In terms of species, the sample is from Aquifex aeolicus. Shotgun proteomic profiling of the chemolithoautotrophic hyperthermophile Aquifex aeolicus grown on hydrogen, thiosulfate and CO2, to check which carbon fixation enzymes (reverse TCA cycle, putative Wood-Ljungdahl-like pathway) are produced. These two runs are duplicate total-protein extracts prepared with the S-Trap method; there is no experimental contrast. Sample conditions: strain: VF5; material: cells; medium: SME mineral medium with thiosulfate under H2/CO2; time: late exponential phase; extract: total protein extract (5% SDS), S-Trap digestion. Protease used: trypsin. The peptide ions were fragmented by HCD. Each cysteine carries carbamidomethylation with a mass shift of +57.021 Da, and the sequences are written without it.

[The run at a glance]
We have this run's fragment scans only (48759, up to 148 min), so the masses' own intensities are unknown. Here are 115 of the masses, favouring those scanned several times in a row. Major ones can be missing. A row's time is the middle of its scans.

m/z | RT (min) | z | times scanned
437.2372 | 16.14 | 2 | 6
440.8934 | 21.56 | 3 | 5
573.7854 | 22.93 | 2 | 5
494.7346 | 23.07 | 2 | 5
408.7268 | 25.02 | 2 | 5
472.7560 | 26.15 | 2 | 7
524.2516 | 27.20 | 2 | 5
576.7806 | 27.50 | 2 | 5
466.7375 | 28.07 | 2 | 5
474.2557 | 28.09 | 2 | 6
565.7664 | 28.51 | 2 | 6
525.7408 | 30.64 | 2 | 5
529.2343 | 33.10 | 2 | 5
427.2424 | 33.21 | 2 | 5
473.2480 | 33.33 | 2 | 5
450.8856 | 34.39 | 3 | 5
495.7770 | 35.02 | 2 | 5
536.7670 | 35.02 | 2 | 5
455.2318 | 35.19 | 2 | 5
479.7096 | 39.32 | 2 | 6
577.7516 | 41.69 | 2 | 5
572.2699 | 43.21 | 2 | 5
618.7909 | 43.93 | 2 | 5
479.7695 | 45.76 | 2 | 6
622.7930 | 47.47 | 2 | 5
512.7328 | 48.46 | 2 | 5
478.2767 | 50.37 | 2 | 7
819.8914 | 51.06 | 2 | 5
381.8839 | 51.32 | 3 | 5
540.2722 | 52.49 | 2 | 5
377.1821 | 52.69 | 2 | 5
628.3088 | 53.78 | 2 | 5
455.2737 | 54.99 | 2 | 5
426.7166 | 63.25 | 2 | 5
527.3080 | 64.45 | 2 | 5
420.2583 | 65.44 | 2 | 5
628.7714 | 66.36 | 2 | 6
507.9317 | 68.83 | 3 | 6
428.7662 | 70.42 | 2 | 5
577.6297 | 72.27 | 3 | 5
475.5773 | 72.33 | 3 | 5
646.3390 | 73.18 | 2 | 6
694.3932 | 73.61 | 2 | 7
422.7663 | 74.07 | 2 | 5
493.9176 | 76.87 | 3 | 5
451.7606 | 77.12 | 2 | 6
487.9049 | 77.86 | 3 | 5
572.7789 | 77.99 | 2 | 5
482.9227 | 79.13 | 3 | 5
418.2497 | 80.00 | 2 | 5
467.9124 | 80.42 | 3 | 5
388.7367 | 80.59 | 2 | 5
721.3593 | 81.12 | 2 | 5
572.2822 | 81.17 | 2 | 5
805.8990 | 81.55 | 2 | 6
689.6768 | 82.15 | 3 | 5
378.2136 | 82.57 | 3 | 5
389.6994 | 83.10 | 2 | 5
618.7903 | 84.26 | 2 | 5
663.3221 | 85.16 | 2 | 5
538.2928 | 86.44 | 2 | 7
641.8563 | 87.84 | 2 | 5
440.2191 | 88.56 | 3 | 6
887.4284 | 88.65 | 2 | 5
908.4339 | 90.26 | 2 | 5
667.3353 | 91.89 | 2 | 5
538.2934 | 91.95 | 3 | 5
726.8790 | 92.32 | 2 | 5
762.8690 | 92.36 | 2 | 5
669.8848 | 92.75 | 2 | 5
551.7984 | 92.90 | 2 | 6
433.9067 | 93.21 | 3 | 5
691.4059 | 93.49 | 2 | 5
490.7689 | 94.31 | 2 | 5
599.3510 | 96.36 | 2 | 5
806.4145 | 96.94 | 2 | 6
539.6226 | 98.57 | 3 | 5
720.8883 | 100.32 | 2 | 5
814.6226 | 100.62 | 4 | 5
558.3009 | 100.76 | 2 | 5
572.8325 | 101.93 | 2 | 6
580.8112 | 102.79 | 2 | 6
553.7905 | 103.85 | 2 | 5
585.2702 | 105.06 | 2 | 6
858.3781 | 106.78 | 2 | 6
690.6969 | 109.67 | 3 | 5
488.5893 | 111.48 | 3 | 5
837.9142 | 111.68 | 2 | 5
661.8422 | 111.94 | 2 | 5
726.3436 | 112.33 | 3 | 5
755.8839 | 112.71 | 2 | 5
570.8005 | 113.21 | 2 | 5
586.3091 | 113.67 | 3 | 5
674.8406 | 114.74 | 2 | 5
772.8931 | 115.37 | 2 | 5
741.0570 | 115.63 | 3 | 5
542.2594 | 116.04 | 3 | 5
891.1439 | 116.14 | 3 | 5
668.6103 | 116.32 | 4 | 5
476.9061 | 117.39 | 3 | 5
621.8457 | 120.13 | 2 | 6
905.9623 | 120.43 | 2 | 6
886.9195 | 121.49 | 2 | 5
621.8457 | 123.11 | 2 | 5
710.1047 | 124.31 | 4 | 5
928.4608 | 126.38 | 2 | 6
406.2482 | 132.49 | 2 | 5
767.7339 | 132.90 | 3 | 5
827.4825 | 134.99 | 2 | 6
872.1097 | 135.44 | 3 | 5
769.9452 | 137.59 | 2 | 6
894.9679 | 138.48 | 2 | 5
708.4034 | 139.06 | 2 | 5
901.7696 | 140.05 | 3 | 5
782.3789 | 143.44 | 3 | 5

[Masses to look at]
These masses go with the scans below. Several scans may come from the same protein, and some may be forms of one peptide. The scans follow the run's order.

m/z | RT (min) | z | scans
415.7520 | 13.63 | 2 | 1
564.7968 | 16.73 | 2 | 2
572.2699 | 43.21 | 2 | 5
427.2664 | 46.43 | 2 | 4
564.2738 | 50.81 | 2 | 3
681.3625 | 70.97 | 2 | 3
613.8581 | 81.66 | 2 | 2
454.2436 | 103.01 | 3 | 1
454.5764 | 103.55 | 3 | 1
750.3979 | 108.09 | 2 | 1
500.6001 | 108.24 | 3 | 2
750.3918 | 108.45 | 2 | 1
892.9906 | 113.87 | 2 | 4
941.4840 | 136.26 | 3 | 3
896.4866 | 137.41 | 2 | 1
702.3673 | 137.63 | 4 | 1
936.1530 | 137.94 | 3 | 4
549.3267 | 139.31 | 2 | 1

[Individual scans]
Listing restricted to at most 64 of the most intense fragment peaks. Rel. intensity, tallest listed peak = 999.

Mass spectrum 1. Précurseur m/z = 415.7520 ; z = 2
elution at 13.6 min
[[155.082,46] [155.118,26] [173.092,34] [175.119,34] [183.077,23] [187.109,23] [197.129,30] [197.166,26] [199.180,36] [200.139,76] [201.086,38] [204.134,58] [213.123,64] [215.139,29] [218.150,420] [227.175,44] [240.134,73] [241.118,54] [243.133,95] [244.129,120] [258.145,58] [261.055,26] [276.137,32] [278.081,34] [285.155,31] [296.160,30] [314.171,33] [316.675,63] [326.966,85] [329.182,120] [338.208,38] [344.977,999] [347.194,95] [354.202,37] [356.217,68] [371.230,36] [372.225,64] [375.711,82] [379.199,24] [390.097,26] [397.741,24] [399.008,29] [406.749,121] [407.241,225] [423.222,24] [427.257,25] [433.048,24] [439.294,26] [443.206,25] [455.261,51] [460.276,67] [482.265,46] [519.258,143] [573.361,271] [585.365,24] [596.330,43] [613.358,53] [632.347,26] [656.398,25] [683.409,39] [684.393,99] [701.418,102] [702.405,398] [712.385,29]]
Match: KELIEAK
P(correct): 0.99
Peak labels: 218.150 y2 | 347.194 y3 | 460.276 y4 | 573.361 y5 | 702.405 y6 | 258.145 b2 | 371.230 b3 | 613.358 b5 | 684.393 b6 | 200.139 y2-H2O | 329.182 y3-H2O | 240.134 b2-H2O | 241.118 b2-NH3 | 354.202 b3-NH3 | 596.330 b5-NH3 | 585.365 a5 | 656.398 a6 | 406.749 prec-H2O²⁺ | 407.241 prec-NH3²⁺ | 173.092 int. EA-CO | 183.077 int. EA-H2O | 199.180 int. LI-CO | 201.086 int. EA | 215.139 int. EL-CO | 227.175 int. LI | 243.133 int. EL | 296.160 int. IEA-H2O | 314.171 int. IEA | 338.208 int. ELI-H2O | 356.217 int. ELI | 427.257 int. LIEA

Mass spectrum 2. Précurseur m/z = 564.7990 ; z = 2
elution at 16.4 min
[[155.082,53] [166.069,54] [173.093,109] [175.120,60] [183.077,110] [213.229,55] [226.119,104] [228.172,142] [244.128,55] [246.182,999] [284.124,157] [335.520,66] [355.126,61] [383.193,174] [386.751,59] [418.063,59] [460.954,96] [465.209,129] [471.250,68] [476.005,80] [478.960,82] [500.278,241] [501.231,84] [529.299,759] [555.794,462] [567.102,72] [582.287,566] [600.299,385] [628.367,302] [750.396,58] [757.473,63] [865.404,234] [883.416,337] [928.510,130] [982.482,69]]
Match: EAGDKVPADVK
P(correct): 0.99
Peak labels: 246.182 y2 | 529.299 y5 | 628.367 y6 | 928.510 y9 | 500.278 y10²⁺ | 501.231 b5 | 600.299 b6 | 883.416 b9 | 982.482 b10 | 228.172 y2-H2O | 183.077 b2-H2O | 355.126 b4-H2O | 582.287 b6-H2O | 865.404 b9-H2O | 173.093 a2 | 555.794 prec-H2O²⁺ | 244.128 int. DK | 284.124 int. PAD | 383.193 int. VPAD

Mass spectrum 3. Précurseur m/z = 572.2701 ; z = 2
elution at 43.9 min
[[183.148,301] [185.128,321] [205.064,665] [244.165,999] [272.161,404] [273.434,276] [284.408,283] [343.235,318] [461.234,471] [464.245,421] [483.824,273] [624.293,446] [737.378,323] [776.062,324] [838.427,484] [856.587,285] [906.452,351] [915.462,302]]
Match: M[Oxidation]GTTLYGEAGK
P(correct): 0.99
Peak labels: 461.234 y5 | 624.293 y6 | 737.378 y7 | 838.427 y8 | 205.064 b2

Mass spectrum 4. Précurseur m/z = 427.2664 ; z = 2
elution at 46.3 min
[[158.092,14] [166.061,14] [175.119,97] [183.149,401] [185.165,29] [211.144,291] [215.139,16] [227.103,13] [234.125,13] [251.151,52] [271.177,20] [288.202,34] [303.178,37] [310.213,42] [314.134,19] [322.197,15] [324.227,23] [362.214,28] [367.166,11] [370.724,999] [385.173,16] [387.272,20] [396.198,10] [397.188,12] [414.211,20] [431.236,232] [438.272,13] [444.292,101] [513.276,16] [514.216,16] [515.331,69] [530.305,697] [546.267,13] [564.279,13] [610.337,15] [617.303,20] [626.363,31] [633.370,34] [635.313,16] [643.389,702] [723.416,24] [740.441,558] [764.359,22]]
Match: IPLVQQR
P(correct): 0.99
Peak labels: 175.119 y1 | 303.178 y2 | 431.236 y3 | 530.305 y4 | 643.389 y5 | 322.197 y5²⁺ | 740.441 y6 | 370.724 y6²⁺ | 211.144 b2 | 324.227 b3 | 158.092 y1-NH3 | 414.211 y3-NH3 | 513.276 y4-NH3 | 626.363 y5-NH3 | 723.416 y6-NH3 | 362.214 y6-NH3²⁺ | 183.149 a2 | 310.213 int. PLV | 438.272 int. PLVQ

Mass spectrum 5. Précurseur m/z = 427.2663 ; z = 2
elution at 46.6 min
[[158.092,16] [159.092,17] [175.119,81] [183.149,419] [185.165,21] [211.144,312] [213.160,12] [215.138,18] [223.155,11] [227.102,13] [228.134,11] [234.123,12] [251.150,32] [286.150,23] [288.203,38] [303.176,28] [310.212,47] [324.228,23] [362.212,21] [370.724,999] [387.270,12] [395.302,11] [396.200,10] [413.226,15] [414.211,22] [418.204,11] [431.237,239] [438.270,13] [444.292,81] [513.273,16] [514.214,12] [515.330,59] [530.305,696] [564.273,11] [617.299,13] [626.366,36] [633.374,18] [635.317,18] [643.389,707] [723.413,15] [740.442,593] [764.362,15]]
The same precursor as scan 4 and at about the same time. Shared peaks include that scan's b3, y1, y2, y3, y4, y5, y6 and y6²⁺.
Match: IPLVQQR
P(correct): 0.99
Peak labels: 175.119 y1 | 303.176 y2 | 431.237 y3 | 530.305 y4 | 643.389 y5 | 740.442 y6 | 370.724 y6²⁺ | 211.144 b2 | 324.228 b3 | 158.092 y1-NH3 | 286.150 y2-NH3 | 413.226 y3-H2O | 414.211 y3-NH3 | 513.273 y4-NH3 | 626.366 y5-NH3 | 723.413 y6-NH3 | 362.212 y6-NH3²⁺ | 183.149 a2 | 185.165 int. LV-CO | 213.160 int. LV | 228.134 int. VQ | 310.212 int. PLV | 438.270 int. PLVQ

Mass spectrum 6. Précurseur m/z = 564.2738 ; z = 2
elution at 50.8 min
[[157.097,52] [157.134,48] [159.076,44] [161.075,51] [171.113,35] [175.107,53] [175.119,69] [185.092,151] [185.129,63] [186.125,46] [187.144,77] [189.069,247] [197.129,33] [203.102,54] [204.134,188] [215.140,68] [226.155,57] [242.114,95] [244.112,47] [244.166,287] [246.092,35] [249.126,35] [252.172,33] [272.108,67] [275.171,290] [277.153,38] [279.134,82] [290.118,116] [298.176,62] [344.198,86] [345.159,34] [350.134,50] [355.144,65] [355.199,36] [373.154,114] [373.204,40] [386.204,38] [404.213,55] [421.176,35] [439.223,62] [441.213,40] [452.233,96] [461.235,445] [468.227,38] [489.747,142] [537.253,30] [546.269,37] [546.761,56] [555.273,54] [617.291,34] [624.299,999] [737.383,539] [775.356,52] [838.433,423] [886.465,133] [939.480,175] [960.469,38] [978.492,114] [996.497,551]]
Against scan 3, the neutral mass is about 15.99 Da lighter. The peaks in common include scan 3's y5, y6, y7 and y8. Moved by the same mass: scan 3's b2 to 189.069.
Match: MGTTLYGEAGK
P(correct): 0.99
Peak labels: 204.134 y2 | 275.171 y3 | 404.213 y4 | 461.235 y5 | 624.299 y6 | 737.383 y7 | 838.433 y8 | 939.480 y9 | 996.497 y10 | 189.069 b2 | 290.118 b3 | 186.125 y2-H2O | 386.204 y4-H2O | 978.492 y10-H2O | 489.747 y10-H2O²⁺ | 272.108 b3-H2O | 373.154 b4-H2O | 161.075 a2 | 555.273 prec-H2O²⁺ | 159.076 int. GT | 175.107 int. TT-CO | 185.092 int. TT-H2O | 187.144 int. TL-CO | 197.129 int. TL-H2O | 203.102 int. TT | 215.140 int. TL | 277.153 int. LY | 350.134 int. YGE

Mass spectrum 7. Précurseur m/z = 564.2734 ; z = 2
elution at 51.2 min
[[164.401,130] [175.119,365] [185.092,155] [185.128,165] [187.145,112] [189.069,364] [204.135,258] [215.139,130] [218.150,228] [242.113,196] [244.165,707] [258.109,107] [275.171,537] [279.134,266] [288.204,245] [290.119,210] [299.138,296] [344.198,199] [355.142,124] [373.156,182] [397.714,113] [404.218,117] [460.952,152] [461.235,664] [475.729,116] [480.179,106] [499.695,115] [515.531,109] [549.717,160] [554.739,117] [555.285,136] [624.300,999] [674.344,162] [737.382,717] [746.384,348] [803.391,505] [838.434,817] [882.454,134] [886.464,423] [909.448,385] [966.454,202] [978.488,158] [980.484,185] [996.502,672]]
The same precursor as scan 6 and at about the same time. Recurring here: scan 6's y2, y3, y4, y5, y6, y7, y8 and y10.
Match: MGTTLYGEAGK
P(correct): 0.99
Peak labels: 204.135 y2 | 275.171 y3 | 404.218 y4 | 461.235 y5 | 624.300 y6 | 737.382 y7 | 838.434 y8 | 996.502 y10 | 189.069 b2 | 290.119 b3 | 978.488 y10-H2O | 373.156 b4-H2O | 187.145 int. TL-CO | 215.139 int. TL | 258.109 int. GEA

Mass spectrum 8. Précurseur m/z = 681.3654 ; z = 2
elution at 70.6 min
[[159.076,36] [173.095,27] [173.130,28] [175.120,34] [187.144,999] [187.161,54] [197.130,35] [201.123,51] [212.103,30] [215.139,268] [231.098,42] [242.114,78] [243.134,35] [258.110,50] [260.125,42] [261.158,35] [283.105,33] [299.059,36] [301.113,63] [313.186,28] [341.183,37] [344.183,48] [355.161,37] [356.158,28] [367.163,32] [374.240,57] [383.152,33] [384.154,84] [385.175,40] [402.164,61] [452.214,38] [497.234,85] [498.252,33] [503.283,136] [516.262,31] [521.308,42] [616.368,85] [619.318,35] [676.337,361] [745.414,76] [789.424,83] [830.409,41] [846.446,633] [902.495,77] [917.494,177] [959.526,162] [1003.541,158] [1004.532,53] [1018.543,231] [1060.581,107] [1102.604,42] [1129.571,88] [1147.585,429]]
Match: TIETATEIEQVK
P(correct): 0.90
Peak labels: 374.240 y3 | 503.283 y4 | 616.368 y5 | 745.414 y6 | 917.494 y8 | 1018.543 y9 | 1147.585 y10 | 215.139 b2 | 344.183 b3 | 516.262 b5 | 1129.571 y10-H2O | 197.130 b2-H2O | 498.252 b5-H2O | 187.144 a2 | 231.098 int. ET | 243.134 int. IE | 258.110 int. EQ

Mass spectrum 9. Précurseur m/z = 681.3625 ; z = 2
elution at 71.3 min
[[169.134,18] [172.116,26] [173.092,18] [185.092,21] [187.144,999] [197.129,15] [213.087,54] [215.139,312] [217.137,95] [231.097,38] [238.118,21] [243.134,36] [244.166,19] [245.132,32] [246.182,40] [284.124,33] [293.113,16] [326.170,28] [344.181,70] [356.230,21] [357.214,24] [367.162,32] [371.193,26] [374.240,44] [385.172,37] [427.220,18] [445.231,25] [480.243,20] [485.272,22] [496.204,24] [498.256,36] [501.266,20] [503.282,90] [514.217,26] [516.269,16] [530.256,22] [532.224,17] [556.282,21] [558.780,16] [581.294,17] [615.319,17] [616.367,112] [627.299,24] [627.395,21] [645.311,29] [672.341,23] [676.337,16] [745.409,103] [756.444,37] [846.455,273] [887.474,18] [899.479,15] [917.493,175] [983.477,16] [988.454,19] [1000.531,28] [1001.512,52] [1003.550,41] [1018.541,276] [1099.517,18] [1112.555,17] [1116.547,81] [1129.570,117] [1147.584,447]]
The same precursor as scan 8. Shared peaks include that scan's b5, y3, y4, y5, y6, y8, y9 and y10.
Match: TIETATEIEQVK
P(correct): 0.99
Peak labels: 246.182 y2 | 374.240 y3 | 503.282 y4 | 616.367 y5 | 745.409 y6 | 846.455 y7 | 917.493 y8 | 1018.541 y9 | 1147.584 y10 | 215.139 b2 | 344.181 b3 | 445.231 b4 | 516.269 b5 | 1116.547 b10 | 356.230 y3-H2O | 357.214 y3-NH3 | 485.272 y4-H2O | 899.479 y8-H2O | 1000.531 y9-H2O | 1001.512 y9-NH3 | 501.266 y9-NH3²⁺ | 1129.570 y10-H2O | 197.129 b2-H2O | 326.170 b3-H2O | 427.220 b4-H2O | 498.256 b5-H2O | 1099.517 b10-NH3 | 187.144 a2 | 173.092 int. TA | 213.087 int. ET-H2O | 231.097 int. ET | 243.134 int. IE | 371.193 int. IEQ

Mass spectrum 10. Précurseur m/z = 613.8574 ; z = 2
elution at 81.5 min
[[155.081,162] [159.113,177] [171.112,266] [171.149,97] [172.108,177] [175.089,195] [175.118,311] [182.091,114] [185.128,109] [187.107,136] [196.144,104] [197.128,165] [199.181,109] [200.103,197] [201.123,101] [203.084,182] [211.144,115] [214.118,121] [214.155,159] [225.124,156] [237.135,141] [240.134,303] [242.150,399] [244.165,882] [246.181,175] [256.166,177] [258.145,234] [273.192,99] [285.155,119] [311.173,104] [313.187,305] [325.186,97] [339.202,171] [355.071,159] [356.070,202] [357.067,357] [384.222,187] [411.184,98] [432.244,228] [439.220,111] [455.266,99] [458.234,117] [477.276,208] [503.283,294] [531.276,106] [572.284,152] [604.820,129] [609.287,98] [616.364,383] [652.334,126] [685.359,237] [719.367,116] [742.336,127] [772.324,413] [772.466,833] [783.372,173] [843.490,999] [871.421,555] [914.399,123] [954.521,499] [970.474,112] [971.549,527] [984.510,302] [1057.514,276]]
Match: AAIQAGVLAGEVK
P(correct): 0.99
Peak labels: 246.181 y2 | 432.244 y4 | 503.283 y5 | 616.364 y6 | 843.490 y9 | 971.549 y10 | 256.166 b3 | 384.222 b4 | 455.266 b5 | 954.521 y10-NH3 | 477.276 y10-H2O²⁺ | 242.150 int. LAG | 313.187 int. AIQ

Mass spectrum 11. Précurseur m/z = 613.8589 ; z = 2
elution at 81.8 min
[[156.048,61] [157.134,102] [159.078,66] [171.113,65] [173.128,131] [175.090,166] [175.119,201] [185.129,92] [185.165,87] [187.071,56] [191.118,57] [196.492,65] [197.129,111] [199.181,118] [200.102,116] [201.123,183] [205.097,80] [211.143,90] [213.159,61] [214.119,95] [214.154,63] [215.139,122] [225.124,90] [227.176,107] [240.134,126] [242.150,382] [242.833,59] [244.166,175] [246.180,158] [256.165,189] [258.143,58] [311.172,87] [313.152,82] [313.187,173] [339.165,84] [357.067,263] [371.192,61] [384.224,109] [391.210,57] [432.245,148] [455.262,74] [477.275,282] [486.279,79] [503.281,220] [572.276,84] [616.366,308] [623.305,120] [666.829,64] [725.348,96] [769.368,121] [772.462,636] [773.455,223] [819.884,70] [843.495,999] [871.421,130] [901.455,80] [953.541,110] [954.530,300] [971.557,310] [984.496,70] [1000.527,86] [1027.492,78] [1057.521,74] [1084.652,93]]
Same precursor as scan 10 and at about the same time. Shared peaks include scan 10's b4, b5, y2, y4, y5, y6, y9 and y10.
Match: AAIQAGVLAGEVK
P(correct): 0.99
Peak labels: 246.180 y2 | 432.245 y4 | 503.281 y5 | 616.366 y6 | 772.462 y8 | 843.495 y9 | 971.557 y10 | 486.279 y10²⁺ | 256.165 b3 | 384.224 b4 | 455.262 b5 | 953.541 y10-H2O | 954.530 y10-NH3 | 477.275 y10-H2O²⁺ | 157.134 int. AI-CO | 159.078 int. GE-CO | 185.129 int. AI | 185.165 int. VL-CO | 187.071 int. GE | 200.102 int. QA | 213.159 int. VL | 214.154 int. IQ-CO | 242.150 int. IQ | 313.187 int. AIQ | 371.192 int. LAGE

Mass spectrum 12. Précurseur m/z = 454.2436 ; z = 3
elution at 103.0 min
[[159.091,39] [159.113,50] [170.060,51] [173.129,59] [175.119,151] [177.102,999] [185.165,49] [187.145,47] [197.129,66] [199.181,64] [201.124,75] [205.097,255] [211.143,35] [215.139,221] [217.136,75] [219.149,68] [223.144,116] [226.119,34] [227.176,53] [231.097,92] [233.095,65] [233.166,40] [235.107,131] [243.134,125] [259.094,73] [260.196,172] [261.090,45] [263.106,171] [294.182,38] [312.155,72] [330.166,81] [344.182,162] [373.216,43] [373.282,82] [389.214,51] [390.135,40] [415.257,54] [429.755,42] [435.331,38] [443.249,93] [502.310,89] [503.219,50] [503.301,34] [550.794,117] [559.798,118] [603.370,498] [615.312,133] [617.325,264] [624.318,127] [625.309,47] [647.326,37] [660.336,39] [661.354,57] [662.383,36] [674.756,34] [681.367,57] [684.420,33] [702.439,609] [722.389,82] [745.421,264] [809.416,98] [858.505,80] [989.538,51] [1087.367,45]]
Match: LEEMIKDIVDR
P(correct): 0.99
Peak labels: 175.119 y1 | 389.214 y3 | 617.325 y5 | 745.421 y6 | 373.216 y6²⁺ | 858.505 y7 | 429.755 y7²⁺ | 989.538 y8 | 559.798 y9²⁺ | 624.318 y10²⁺ | 243.134 b2 | 503.219 b4 | 550.794 y9-H2O²⁺ | 615.312 y10-H2O²⁺ | 215.139 a2 | 344.182 a3 | 390.135 int. EEM

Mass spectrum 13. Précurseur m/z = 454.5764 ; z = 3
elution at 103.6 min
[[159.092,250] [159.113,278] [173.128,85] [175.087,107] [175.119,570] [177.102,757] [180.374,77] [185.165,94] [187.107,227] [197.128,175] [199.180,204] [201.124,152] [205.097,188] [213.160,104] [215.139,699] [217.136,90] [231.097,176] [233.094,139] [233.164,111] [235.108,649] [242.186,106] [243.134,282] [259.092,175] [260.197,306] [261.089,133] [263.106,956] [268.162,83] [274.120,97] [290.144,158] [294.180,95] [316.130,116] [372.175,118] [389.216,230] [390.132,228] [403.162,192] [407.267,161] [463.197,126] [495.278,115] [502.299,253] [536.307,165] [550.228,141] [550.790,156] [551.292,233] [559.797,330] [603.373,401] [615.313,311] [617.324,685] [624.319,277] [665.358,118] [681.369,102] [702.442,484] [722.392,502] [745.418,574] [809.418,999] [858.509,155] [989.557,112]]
Match: LEEMIKDIVDR at M+1
P(correct): 0.99
Peak labels: 175.119 y1 | 290.144 y2 | 389.216 y3 | 502.299 y4 | 617.324 y5 | 745.418 y6 | 858.509 y7 | 989.557 y8 | 495.278 y8²⁺ | 559.797 y9²⁺ | 624.319 y10²⁺ | 243.134 b2 | 372.175 b3 | 550.790 y9-H2O²⁺ | 551.292 y9-NH3²⁺ | 615.313 y10-H2O²⁺ | 215.139 a2 | 390.132 int. EEM

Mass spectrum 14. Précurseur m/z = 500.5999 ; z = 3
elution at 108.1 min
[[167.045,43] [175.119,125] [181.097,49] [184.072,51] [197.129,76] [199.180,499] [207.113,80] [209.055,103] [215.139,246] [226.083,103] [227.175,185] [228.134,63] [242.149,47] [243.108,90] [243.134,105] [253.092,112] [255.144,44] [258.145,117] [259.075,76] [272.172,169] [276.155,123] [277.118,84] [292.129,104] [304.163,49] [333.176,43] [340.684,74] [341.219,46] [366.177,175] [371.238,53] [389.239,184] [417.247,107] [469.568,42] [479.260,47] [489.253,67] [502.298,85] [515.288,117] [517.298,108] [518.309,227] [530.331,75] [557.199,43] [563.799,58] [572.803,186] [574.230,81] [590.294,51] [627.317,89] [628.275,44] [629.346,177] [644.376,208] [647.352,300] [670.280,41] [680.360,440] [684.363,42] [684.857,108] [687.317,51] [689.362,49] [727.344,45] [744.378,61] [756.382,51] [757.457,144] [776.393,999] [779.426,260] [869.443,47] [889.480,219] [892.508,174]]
Match: NQLDHLVYQLEK
P(correct): 0.99
Peak labels: 276.155 y2 | 389.239 y3 | 517.298 y4 | 680.360 y5 | 340.684 y5²⁺ | 779.426 y6 | 892.508 y7 | 515.288 y8²⁺ | 572.803 y9²⁺ | 629.346 y10²⁺ | 243.108 b2 | 258.145 y2-H2O | 563.799 y9-H2O²⁺ | 684.363 y11-H2O²⁺ | 684.857 y11-NH3²⁺ | 226.083 b2-NH3 | 366.177 int. LDH | 479.260 int. LDHL

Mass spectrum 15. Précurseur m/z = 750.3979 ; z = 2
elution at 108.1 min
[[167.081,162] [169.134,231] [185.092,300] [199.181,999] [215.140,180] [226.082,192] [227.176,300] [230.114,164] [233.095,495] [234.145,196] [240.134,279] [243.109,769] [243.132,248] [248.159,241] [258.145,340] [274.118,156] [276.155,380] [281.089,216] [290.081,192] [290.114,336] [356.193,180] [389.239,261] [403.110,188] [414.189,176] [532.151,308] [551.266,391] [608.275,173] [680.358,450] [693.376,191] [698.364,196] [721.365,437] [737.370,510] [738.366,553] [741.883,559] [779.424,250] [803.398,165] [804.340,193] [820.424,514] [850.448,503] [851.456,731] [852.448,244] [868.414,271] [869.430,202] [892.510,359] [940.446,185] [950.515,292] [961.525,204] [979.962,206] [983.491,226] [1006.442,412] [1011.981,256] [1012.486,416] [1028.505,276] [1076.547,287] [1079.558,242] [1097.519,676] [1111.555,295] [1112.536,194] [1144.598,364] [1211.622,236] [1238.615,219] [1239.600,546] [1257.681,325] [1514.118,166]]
Same neutral mass as scan 14, in a different charge state and at about the same time. Shared peaks include that scan's b2, y2, y3, y5, y6 and y7.
Match: NQLDHLVYQLEK
P(correct): 0.99
Peak labels: 276.155 y2 | 389.239 y3 | 680.358 y5 | 779.424 y6 | 892.510 y7 | 1144.598 y9 | 1257.681 y10 | 693.376 y11²⁺ | 243.109 b2 | 356.193 b3 | 608.275 b5 | 721.365 b6 | 820.424 b7 | 983.491 b8 | 1111.555 b9 | 258.145 y2-H2O | 226.082 b2-NH3 | 803.398 b7-NH3 | 741.883 prec-NH3²⁺

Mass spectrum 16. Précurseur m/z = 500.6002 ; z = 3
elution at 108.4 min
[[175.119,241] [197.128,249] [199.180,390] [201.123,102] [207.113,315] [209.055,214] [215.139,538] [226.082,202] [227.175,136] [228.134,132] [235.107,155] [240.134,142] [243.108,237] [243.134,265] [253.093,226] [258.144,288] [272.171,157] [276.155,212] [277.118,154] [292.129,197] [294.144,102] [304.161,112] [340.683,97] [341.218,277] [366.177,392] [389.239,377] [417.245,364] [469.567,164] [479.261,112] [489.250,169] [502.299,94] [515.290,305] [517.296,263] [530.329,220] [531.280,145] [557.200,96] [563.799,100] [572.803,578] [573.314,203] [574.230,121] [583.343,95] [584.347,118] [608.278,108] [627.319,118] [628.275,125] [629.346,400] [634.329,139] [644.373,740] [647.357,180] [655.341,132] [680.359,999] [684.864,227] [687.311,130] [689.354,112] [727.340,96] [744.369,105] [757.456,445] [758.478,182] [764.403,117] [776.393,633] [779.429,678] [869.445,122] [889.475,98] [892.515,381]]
Same precursor as scan 14 and at about the same time. Shared peaks include that scan's y4, y5, y5²⁺, y6, y7, y8²⁺, y9²⁺ and y10²⁺.
Match: NQLDHLVYQLEK
P(correct): 0.99
Peak labels: 276.155 y2 | 389.239 y3 | 517.296 y4 | 680.359 y5 | 340.683 y5²⁺ | 779.429 y6 | 892.515 y7 | 515.290 y8²⁺ | 572.803 y9²⁺ | 629.346 y10²⁺ | 243.108 b2 | 608.278 b5 | 258.144 y2-H2O | 563.799 y9-H2O²⁺ | 684.864 y11-NH3²⁺ | 226.082 b2-NH3 | 366.177 int. LDH | 479.261 int. LDHL

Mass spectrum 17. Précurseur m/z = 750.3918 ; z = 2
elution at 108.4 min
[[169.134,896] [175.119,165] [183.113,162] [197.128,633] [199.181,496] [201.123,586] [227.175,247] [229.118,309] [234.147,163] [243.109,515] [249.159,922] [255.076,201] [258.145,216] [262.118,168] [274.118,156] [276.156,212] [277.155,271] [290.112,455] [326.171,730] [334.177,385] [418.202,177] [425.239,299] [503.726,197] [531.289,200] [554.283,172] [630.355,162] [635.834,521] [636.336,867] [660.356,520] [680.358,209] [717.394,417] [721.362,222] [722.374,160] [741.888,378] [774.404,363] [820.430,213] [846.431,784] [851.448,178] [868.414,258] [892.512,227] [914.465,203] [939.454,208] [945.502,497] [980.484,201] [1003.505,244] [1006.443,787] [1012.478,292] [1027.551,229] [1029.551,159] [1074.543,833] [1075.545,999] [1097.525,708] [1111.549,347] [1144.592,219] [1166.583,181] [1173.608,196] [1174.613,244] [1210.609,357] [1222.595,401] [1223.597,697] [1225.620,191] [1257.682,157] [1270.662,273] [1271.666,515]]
Match: EVPVEVESVINER at M+1
P(correct): 0.90
Peak labels: 175.119 y1 | 418.202 y3 | 531.289 y4 | 630.355 y5 | 717.394 y6 | 846.431 y7 | 945.502 y8 | 1074.543 y9 | 1173.608 y10 | 1270.662 y11 | 635.834 y11²⁺ | 229.118 b2 | 326.171 b3 | 425.239 b4 | 554.283 b5 | 201.123 a2 | 636.336 y11²⁺ iso1 | 1075.545 y9 iso1 | 1174.613 y10 iso1 | 1271.666 y11 iso1
Looks chimeric with: IYGYDINPESISK (2+), giving 234.147 y2 | 277.155 b2 | 334.177 b3 | 660.356 y6 | 774.404 y7 | 1222.595 y11

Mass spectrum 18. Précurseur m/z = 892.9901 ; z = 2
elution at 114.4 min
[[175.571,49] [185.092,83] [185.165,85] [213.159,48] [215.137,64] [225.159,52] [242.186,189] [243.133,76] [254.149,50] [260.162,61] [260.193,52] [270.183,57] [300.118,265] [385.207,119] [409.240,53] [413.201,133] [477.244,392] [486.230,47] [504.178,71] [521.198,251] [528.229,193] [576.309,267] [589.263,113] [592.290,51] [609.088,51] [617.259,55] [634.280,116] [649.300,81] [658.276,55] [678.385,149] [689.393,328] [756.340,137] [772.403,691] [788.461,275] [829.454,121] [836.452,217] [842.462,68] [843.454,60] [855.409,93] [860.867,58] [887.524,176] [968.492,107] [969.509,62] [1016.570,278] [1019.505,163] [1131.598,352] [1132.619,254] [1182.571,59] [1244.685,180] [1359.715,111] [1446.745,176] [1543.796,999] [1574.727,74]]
Match: LKPSDIDEVVLVGGSTR
P(correct): 0.99
Peak labels: 477.244 y5 | 576.309 y6 | 689.393 y7 | 788.461 y8 | 887.524 y9 | 1016.570 y10 | 1131.598 y11 | 1244.685 y12 | 1359.715 y13 | 1446.745 y14 | 1543.796 y15 | 772.403 y15²⁺ | 836.452 y16²⁺ | 242.186 b2 | 225.159 b2-NH3 | 409.240 b4-NH3 | 185.092 int. PS | 185.165 int. VL-CO | 213.159 int. VL | 270.183 int. LVG | 300.118 int. PSD | 413.201 int. PSDI | 528.229 int. PSDID

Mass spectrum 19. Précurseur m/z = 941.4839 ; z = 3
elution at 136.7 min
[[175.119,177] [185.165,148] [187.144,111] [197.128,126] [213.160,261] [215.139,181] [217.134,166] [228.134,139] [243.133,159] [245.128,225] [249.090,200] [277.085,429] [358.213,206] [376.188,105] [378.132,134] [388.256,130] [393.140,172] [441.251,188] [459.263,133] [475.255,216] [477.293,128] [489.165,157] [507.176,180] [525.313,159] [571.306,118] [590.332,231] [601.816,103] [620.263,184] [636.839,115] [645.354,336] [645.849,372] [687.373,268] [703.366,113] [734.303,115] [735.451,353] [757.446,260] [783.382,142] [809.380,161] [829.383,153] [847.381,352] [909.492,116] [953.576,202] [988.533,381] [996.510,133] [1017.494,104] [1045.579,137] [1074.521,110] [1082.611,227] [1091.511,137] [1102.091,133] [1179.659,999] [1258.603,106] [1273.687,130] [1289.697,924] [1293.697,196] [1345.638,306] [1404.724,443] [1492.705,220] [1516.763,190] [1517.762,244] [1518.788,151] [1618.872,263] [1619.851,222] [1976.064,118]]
Match: M[Oxidation]ETEINLPFITIDPNTNQPLHLQK
P(correct): 0.99
Peak labels: 388.256 y3 | 525.313 y4 | 735.451 y6 | 1289.697 y11 | 645.354 y11²⁺ | 1404.724 y12 | 1976.064 y17 | 988.533 y17²⁺ | 1102.091 y19²⁺ | 1273.687 y22²⁺ | 277.085 b2 | 378.132 b3 | 507.176 b4 | 620.263 b5 | 734.303 b6 | 847.381 b7 | 1091.511 b9 | 636.839 y11-NH3²⁺ | 489.165 b4-H2O | 829.383 b7-H2O | 249.090 a2 | 187.144 int. IT-CO | 197.128 int. IT-H2O | 215.139 int. IT | 217.134 int. PF-CO | 228.134 int. IN | 243.133 int. EI | 245.128 int. PF | 358.213 int. LPF | 459.263 int. PFIT | 687.373 int. PFITID | 645.849 y11²⁺ iso1
Looks chimeric with: VIFDLNPPEVPLGETLK (2+), giving 213.160 b2 | 475.255 b4 | 757.446 y7 | 1082.611 y10 | 1179.659 y11 | 1293.697 y12

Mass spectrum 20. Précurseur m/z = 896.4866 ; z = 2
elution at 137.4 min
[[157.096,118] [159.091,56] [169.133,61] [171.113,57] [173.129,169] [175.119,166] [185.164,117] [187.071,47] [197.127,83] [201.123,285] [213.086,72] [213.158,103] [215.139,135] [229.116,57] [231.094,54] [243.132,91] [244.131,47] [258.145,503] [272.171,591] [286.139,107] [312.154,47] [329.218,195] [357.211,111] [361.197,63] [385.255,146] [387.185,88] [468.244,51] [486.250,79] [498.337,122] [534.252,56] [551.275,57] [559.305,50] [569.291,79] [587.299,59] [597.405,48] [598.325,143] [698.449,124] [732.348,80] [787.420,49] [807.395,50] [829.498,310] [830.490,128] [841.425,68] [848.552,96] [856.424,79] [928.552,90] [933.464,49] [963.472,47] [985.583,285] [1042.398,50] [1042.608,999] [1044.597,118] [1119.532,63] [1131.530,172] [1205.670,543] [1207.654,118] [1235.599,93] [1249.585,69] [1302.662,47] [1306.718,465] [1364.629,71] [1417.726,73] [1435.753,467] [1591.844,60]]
Match: SLGVETYGGVMTVLIPR
P(correct): 0.99
Peak labels: 175.119 y1 | 272.171 y2 | 385.255 y3 | 498.337 y4 | 597.405 y5 | 698.449 y6 | 829.498 y7 | 928.552 y8 | 985.583 y9 | 1042.608 y10 | 1205.670 y11 | 1306.718 y12 | 1435.753 y13 | 1591.844 y15 | 201.123 b2 | 258.145 b3 | 357.211 b4 | 486.250 b5 | 587.299 b6 | 807.395 b8 | 963.472 b10 | 1417.726 y13-H2O | 787.420 y15-H2O²⁺ | 468.244 b5-H2O | 569.291 b6-H2O | 732.348 b7-H2O | 173.129 a2 | 329.218 a4 | 559.305 a6 | 157.096 int. GV | 171.113 int. LG | 185.164 int. VL-CO | 213.158 int. VL | 229.116 int. VE | 286.139 int. GVE | 387.185 int. GVET

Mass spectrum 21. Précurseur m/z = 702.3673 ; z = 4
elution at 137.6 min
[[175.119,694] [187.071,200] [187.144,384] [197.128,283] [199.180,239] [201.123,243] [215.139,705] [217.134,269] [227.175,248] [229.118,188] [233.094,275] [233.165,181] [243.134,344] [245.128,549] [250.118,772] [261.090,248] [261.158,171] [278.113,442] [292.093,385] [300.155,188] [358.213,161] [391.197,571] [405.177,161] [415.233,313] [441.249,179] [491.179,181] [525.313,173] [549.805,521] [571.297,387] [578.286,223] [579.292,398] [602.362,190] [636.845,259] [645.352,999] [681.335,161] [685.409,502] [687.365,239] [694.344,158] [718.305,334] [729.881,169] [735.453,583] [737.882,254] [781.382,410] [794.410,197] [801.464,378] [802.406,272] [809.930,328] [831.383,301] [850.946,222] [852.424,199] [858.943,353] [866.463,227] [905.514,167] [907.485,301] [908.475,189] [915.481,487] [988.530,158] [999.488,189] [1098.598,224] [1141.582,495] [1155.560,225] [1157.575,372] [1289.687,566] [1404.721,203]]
Relative to scan 19, the neutral mass is about 15.99 Da lighter. The peaks in common include that scan's y4, y6, y11, y11²⁺, y12 and y17²⁺. Shifted by that mass: that scan's b2 to 261.090, b4 to 491.179, b6 to 718.305, b7 to 831.383.
Match: METEINLPFITIDPNTNQPLHLQK
P(correct): 0.90
Peak labels: 525.313 y4 | 735.453 y6 | 1289.687 y11 | 645.352 y11²⁺ | 1404.721 y12 | 809.930 y14²⁺ | 866.463 y15²⁺ | 988.530 y17²⁺ | 261.090 b2 | 491.179 b4 | 718.305 b6 | 831.383 b7 | 694.344 y12-NH3²⁺ | 233.094 a2 | 358.213 int. LPF | 687.365 int. PFITID

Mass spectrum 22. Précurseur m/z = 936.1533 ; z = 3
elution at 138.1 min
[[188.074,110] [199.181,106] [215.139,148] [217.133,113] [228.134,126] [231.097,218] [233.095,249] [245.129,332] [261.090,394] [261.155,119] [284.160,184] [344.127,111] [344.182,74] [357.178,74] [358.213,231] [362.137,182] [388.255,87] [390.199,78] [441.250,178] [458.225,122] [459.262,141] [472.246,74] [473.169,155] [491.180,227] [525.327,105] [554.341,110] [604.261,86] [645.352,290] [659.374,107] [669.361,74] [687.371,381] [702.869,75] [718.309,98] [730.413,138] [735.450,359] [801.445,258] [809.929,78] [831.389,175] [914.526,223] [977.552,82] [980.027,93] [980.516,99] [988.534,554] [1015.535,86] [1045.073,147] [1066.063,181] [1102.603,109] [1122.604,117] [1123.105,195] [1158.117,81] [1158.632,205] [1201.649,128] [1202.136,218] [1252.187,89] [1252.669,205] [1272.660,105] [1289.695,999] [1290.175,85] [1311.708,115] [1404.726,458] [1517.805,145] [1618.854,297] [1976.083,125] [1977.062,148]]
The same neutral mass as scan 21, in a different charge state and at about the same time. Shared peaks include that scan's b6, b7, y6, y11, y11²⁺, y12, y14²⁺ and y17²⁺.
Match: METEINLPFITIDPNTNQPLHLQK
P(correct): 0.99
Peak labels: 388.255 y3 | 735.450 y6 | 977.552 y8 | 1289.695 y11 | 645.352 y11²⁺ | 1404.726 y12 | 702.869 y12²⁺ | 1517.805 y13 | 1618.854 y14 | 809.929 y14²⁺ | 988.534 y17²⁺ | 1045.073 y18²⁺ | 1158.632 y20²⁺ | 261.090 b2 | 362.137 b3 | 491.180 b4 | 604.261 b5 | 718.309 b6 | 831.389 b7 | 1272.660 y11-NH3 | 980.027 y17-NH3²⁺ | 344.127 b3-H2O | 473.169 b4-H2O | 233.095 a2 | 215.139 int. IT | 217.133 int. PF-CO | 228.134 int. IN | 231.097 int. ET | 245.129 int. PF | 344.182 int. TEI | 357.178 int. EIN | 358.213 int. LPF | 458.225 int. TEIN | 459.262 int. PFIT | 687.371 int. PFITID

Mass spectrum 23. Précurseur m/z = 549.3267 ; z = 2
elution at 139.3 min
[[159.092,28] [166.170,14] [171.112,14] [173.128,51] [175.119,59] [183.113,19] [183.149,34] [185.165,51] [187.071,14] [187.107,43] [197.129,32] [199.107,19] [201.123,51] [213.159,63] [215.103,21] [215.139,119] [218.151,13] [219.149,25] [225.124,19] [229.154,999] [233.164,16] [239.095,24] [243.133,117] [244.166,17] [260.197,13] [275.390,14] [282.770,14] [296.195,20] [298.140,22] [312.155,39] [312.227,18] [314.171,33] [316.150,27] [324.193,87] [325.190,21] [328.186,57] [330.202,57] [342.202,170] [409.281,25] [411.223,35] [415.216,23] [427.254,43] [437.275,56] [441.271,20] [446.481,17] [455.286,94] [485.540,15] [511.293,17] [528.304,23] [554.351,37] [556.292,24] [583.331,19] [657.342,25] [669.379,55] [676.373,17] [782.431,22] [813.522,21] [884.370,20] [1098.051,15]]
Match: EIVLVDVTPL
P(correct): 0.99
Peak labels: 229.154 y2 | 330.202 y3 | 243.133 b2 | 342.202 b3 | 455.286 b4 | 554.351 b5 | 669.379 b6 | 225.124 b2-H2O | 324.193 b3-H2O | 437.275 b4-H2O | 215.139 a2 | 171.112 int. TP-CO | 173.128 int. VT-CO | 183.113 int. VT-H2O | 185.165 int. IV-CO | 187.107 int. VD-CO | 199.107 int. TP | 201.123 int. VT | 213.159 int. IV | 215.103 int. VD | 298.140 int. DVT-H2O | 312.227 int. VLV | 314.171 int. VDV | 316.150 int. DVT | 328.186 int. LVD | 415.216 int. VDVT | 427.254 int. VLVD

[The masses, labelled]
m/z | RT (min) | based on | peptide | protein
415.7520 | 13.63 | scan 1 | KELIEAK | dnaK
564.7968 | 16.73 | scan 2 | EAGDKVPADVK | dnaK
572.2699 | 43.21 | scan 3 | M[Oxidation]GTTLYGEAGK | dnaK
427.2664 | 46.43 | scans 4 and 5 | IPLVQQR | dnaK
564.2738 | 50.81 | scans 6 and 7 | MGTTLYGEAGK | dnaK
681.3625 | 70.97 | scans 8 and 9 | TIETATEIEQVK | dnaK
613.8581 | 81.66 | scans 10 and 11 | AAIQAGVLAGEVK | dnaK
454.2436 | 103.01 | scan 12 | LEEMIKDIVDR | dnaK
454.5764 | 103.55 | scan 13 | LEEMIKDIVDR at M+1 | dnaK
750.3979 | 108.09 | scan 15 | NQLDHLVYQLEK | dnaK
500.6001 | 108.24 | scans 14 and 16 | NQLDHLVYQLEK | dnaK
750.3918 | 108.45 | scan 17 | EVPVEVESVINER at M+1 | polA
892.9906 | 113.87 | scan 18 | LKPSDIDEVVLVGGSTR | dnaK
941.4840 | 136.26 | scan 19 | M[Oxidation]ETEINLPFITIDPNTNQPLHLQK | dnaK
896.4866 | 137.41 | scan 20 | SLGVETYGGVMTVLIPR | dnaK
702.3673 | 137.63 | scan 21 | METEINLPFITIDPNTNQPLHLQK | dnaK
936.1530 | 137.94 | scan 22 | METEINLPFITIDPNTNQPLHLQK | dnaK
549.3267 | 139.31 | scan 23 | EIVLVDVTPL | dnaK

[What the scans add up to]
- Scans 1, 2, 3, 4, 5, 6, 7, 8, 9, 10, 11, 12, 13, 14, 15, 16, 18, 19, 20, 21, 22 and 23: 12 peptides of Chaperone protein DnaK (dnaK, O67118). These scans cover residues 276-299, 306-316, 330-353, 376-415, 531-549, 553-563, 576-587 and 600-610 of its 632 residues.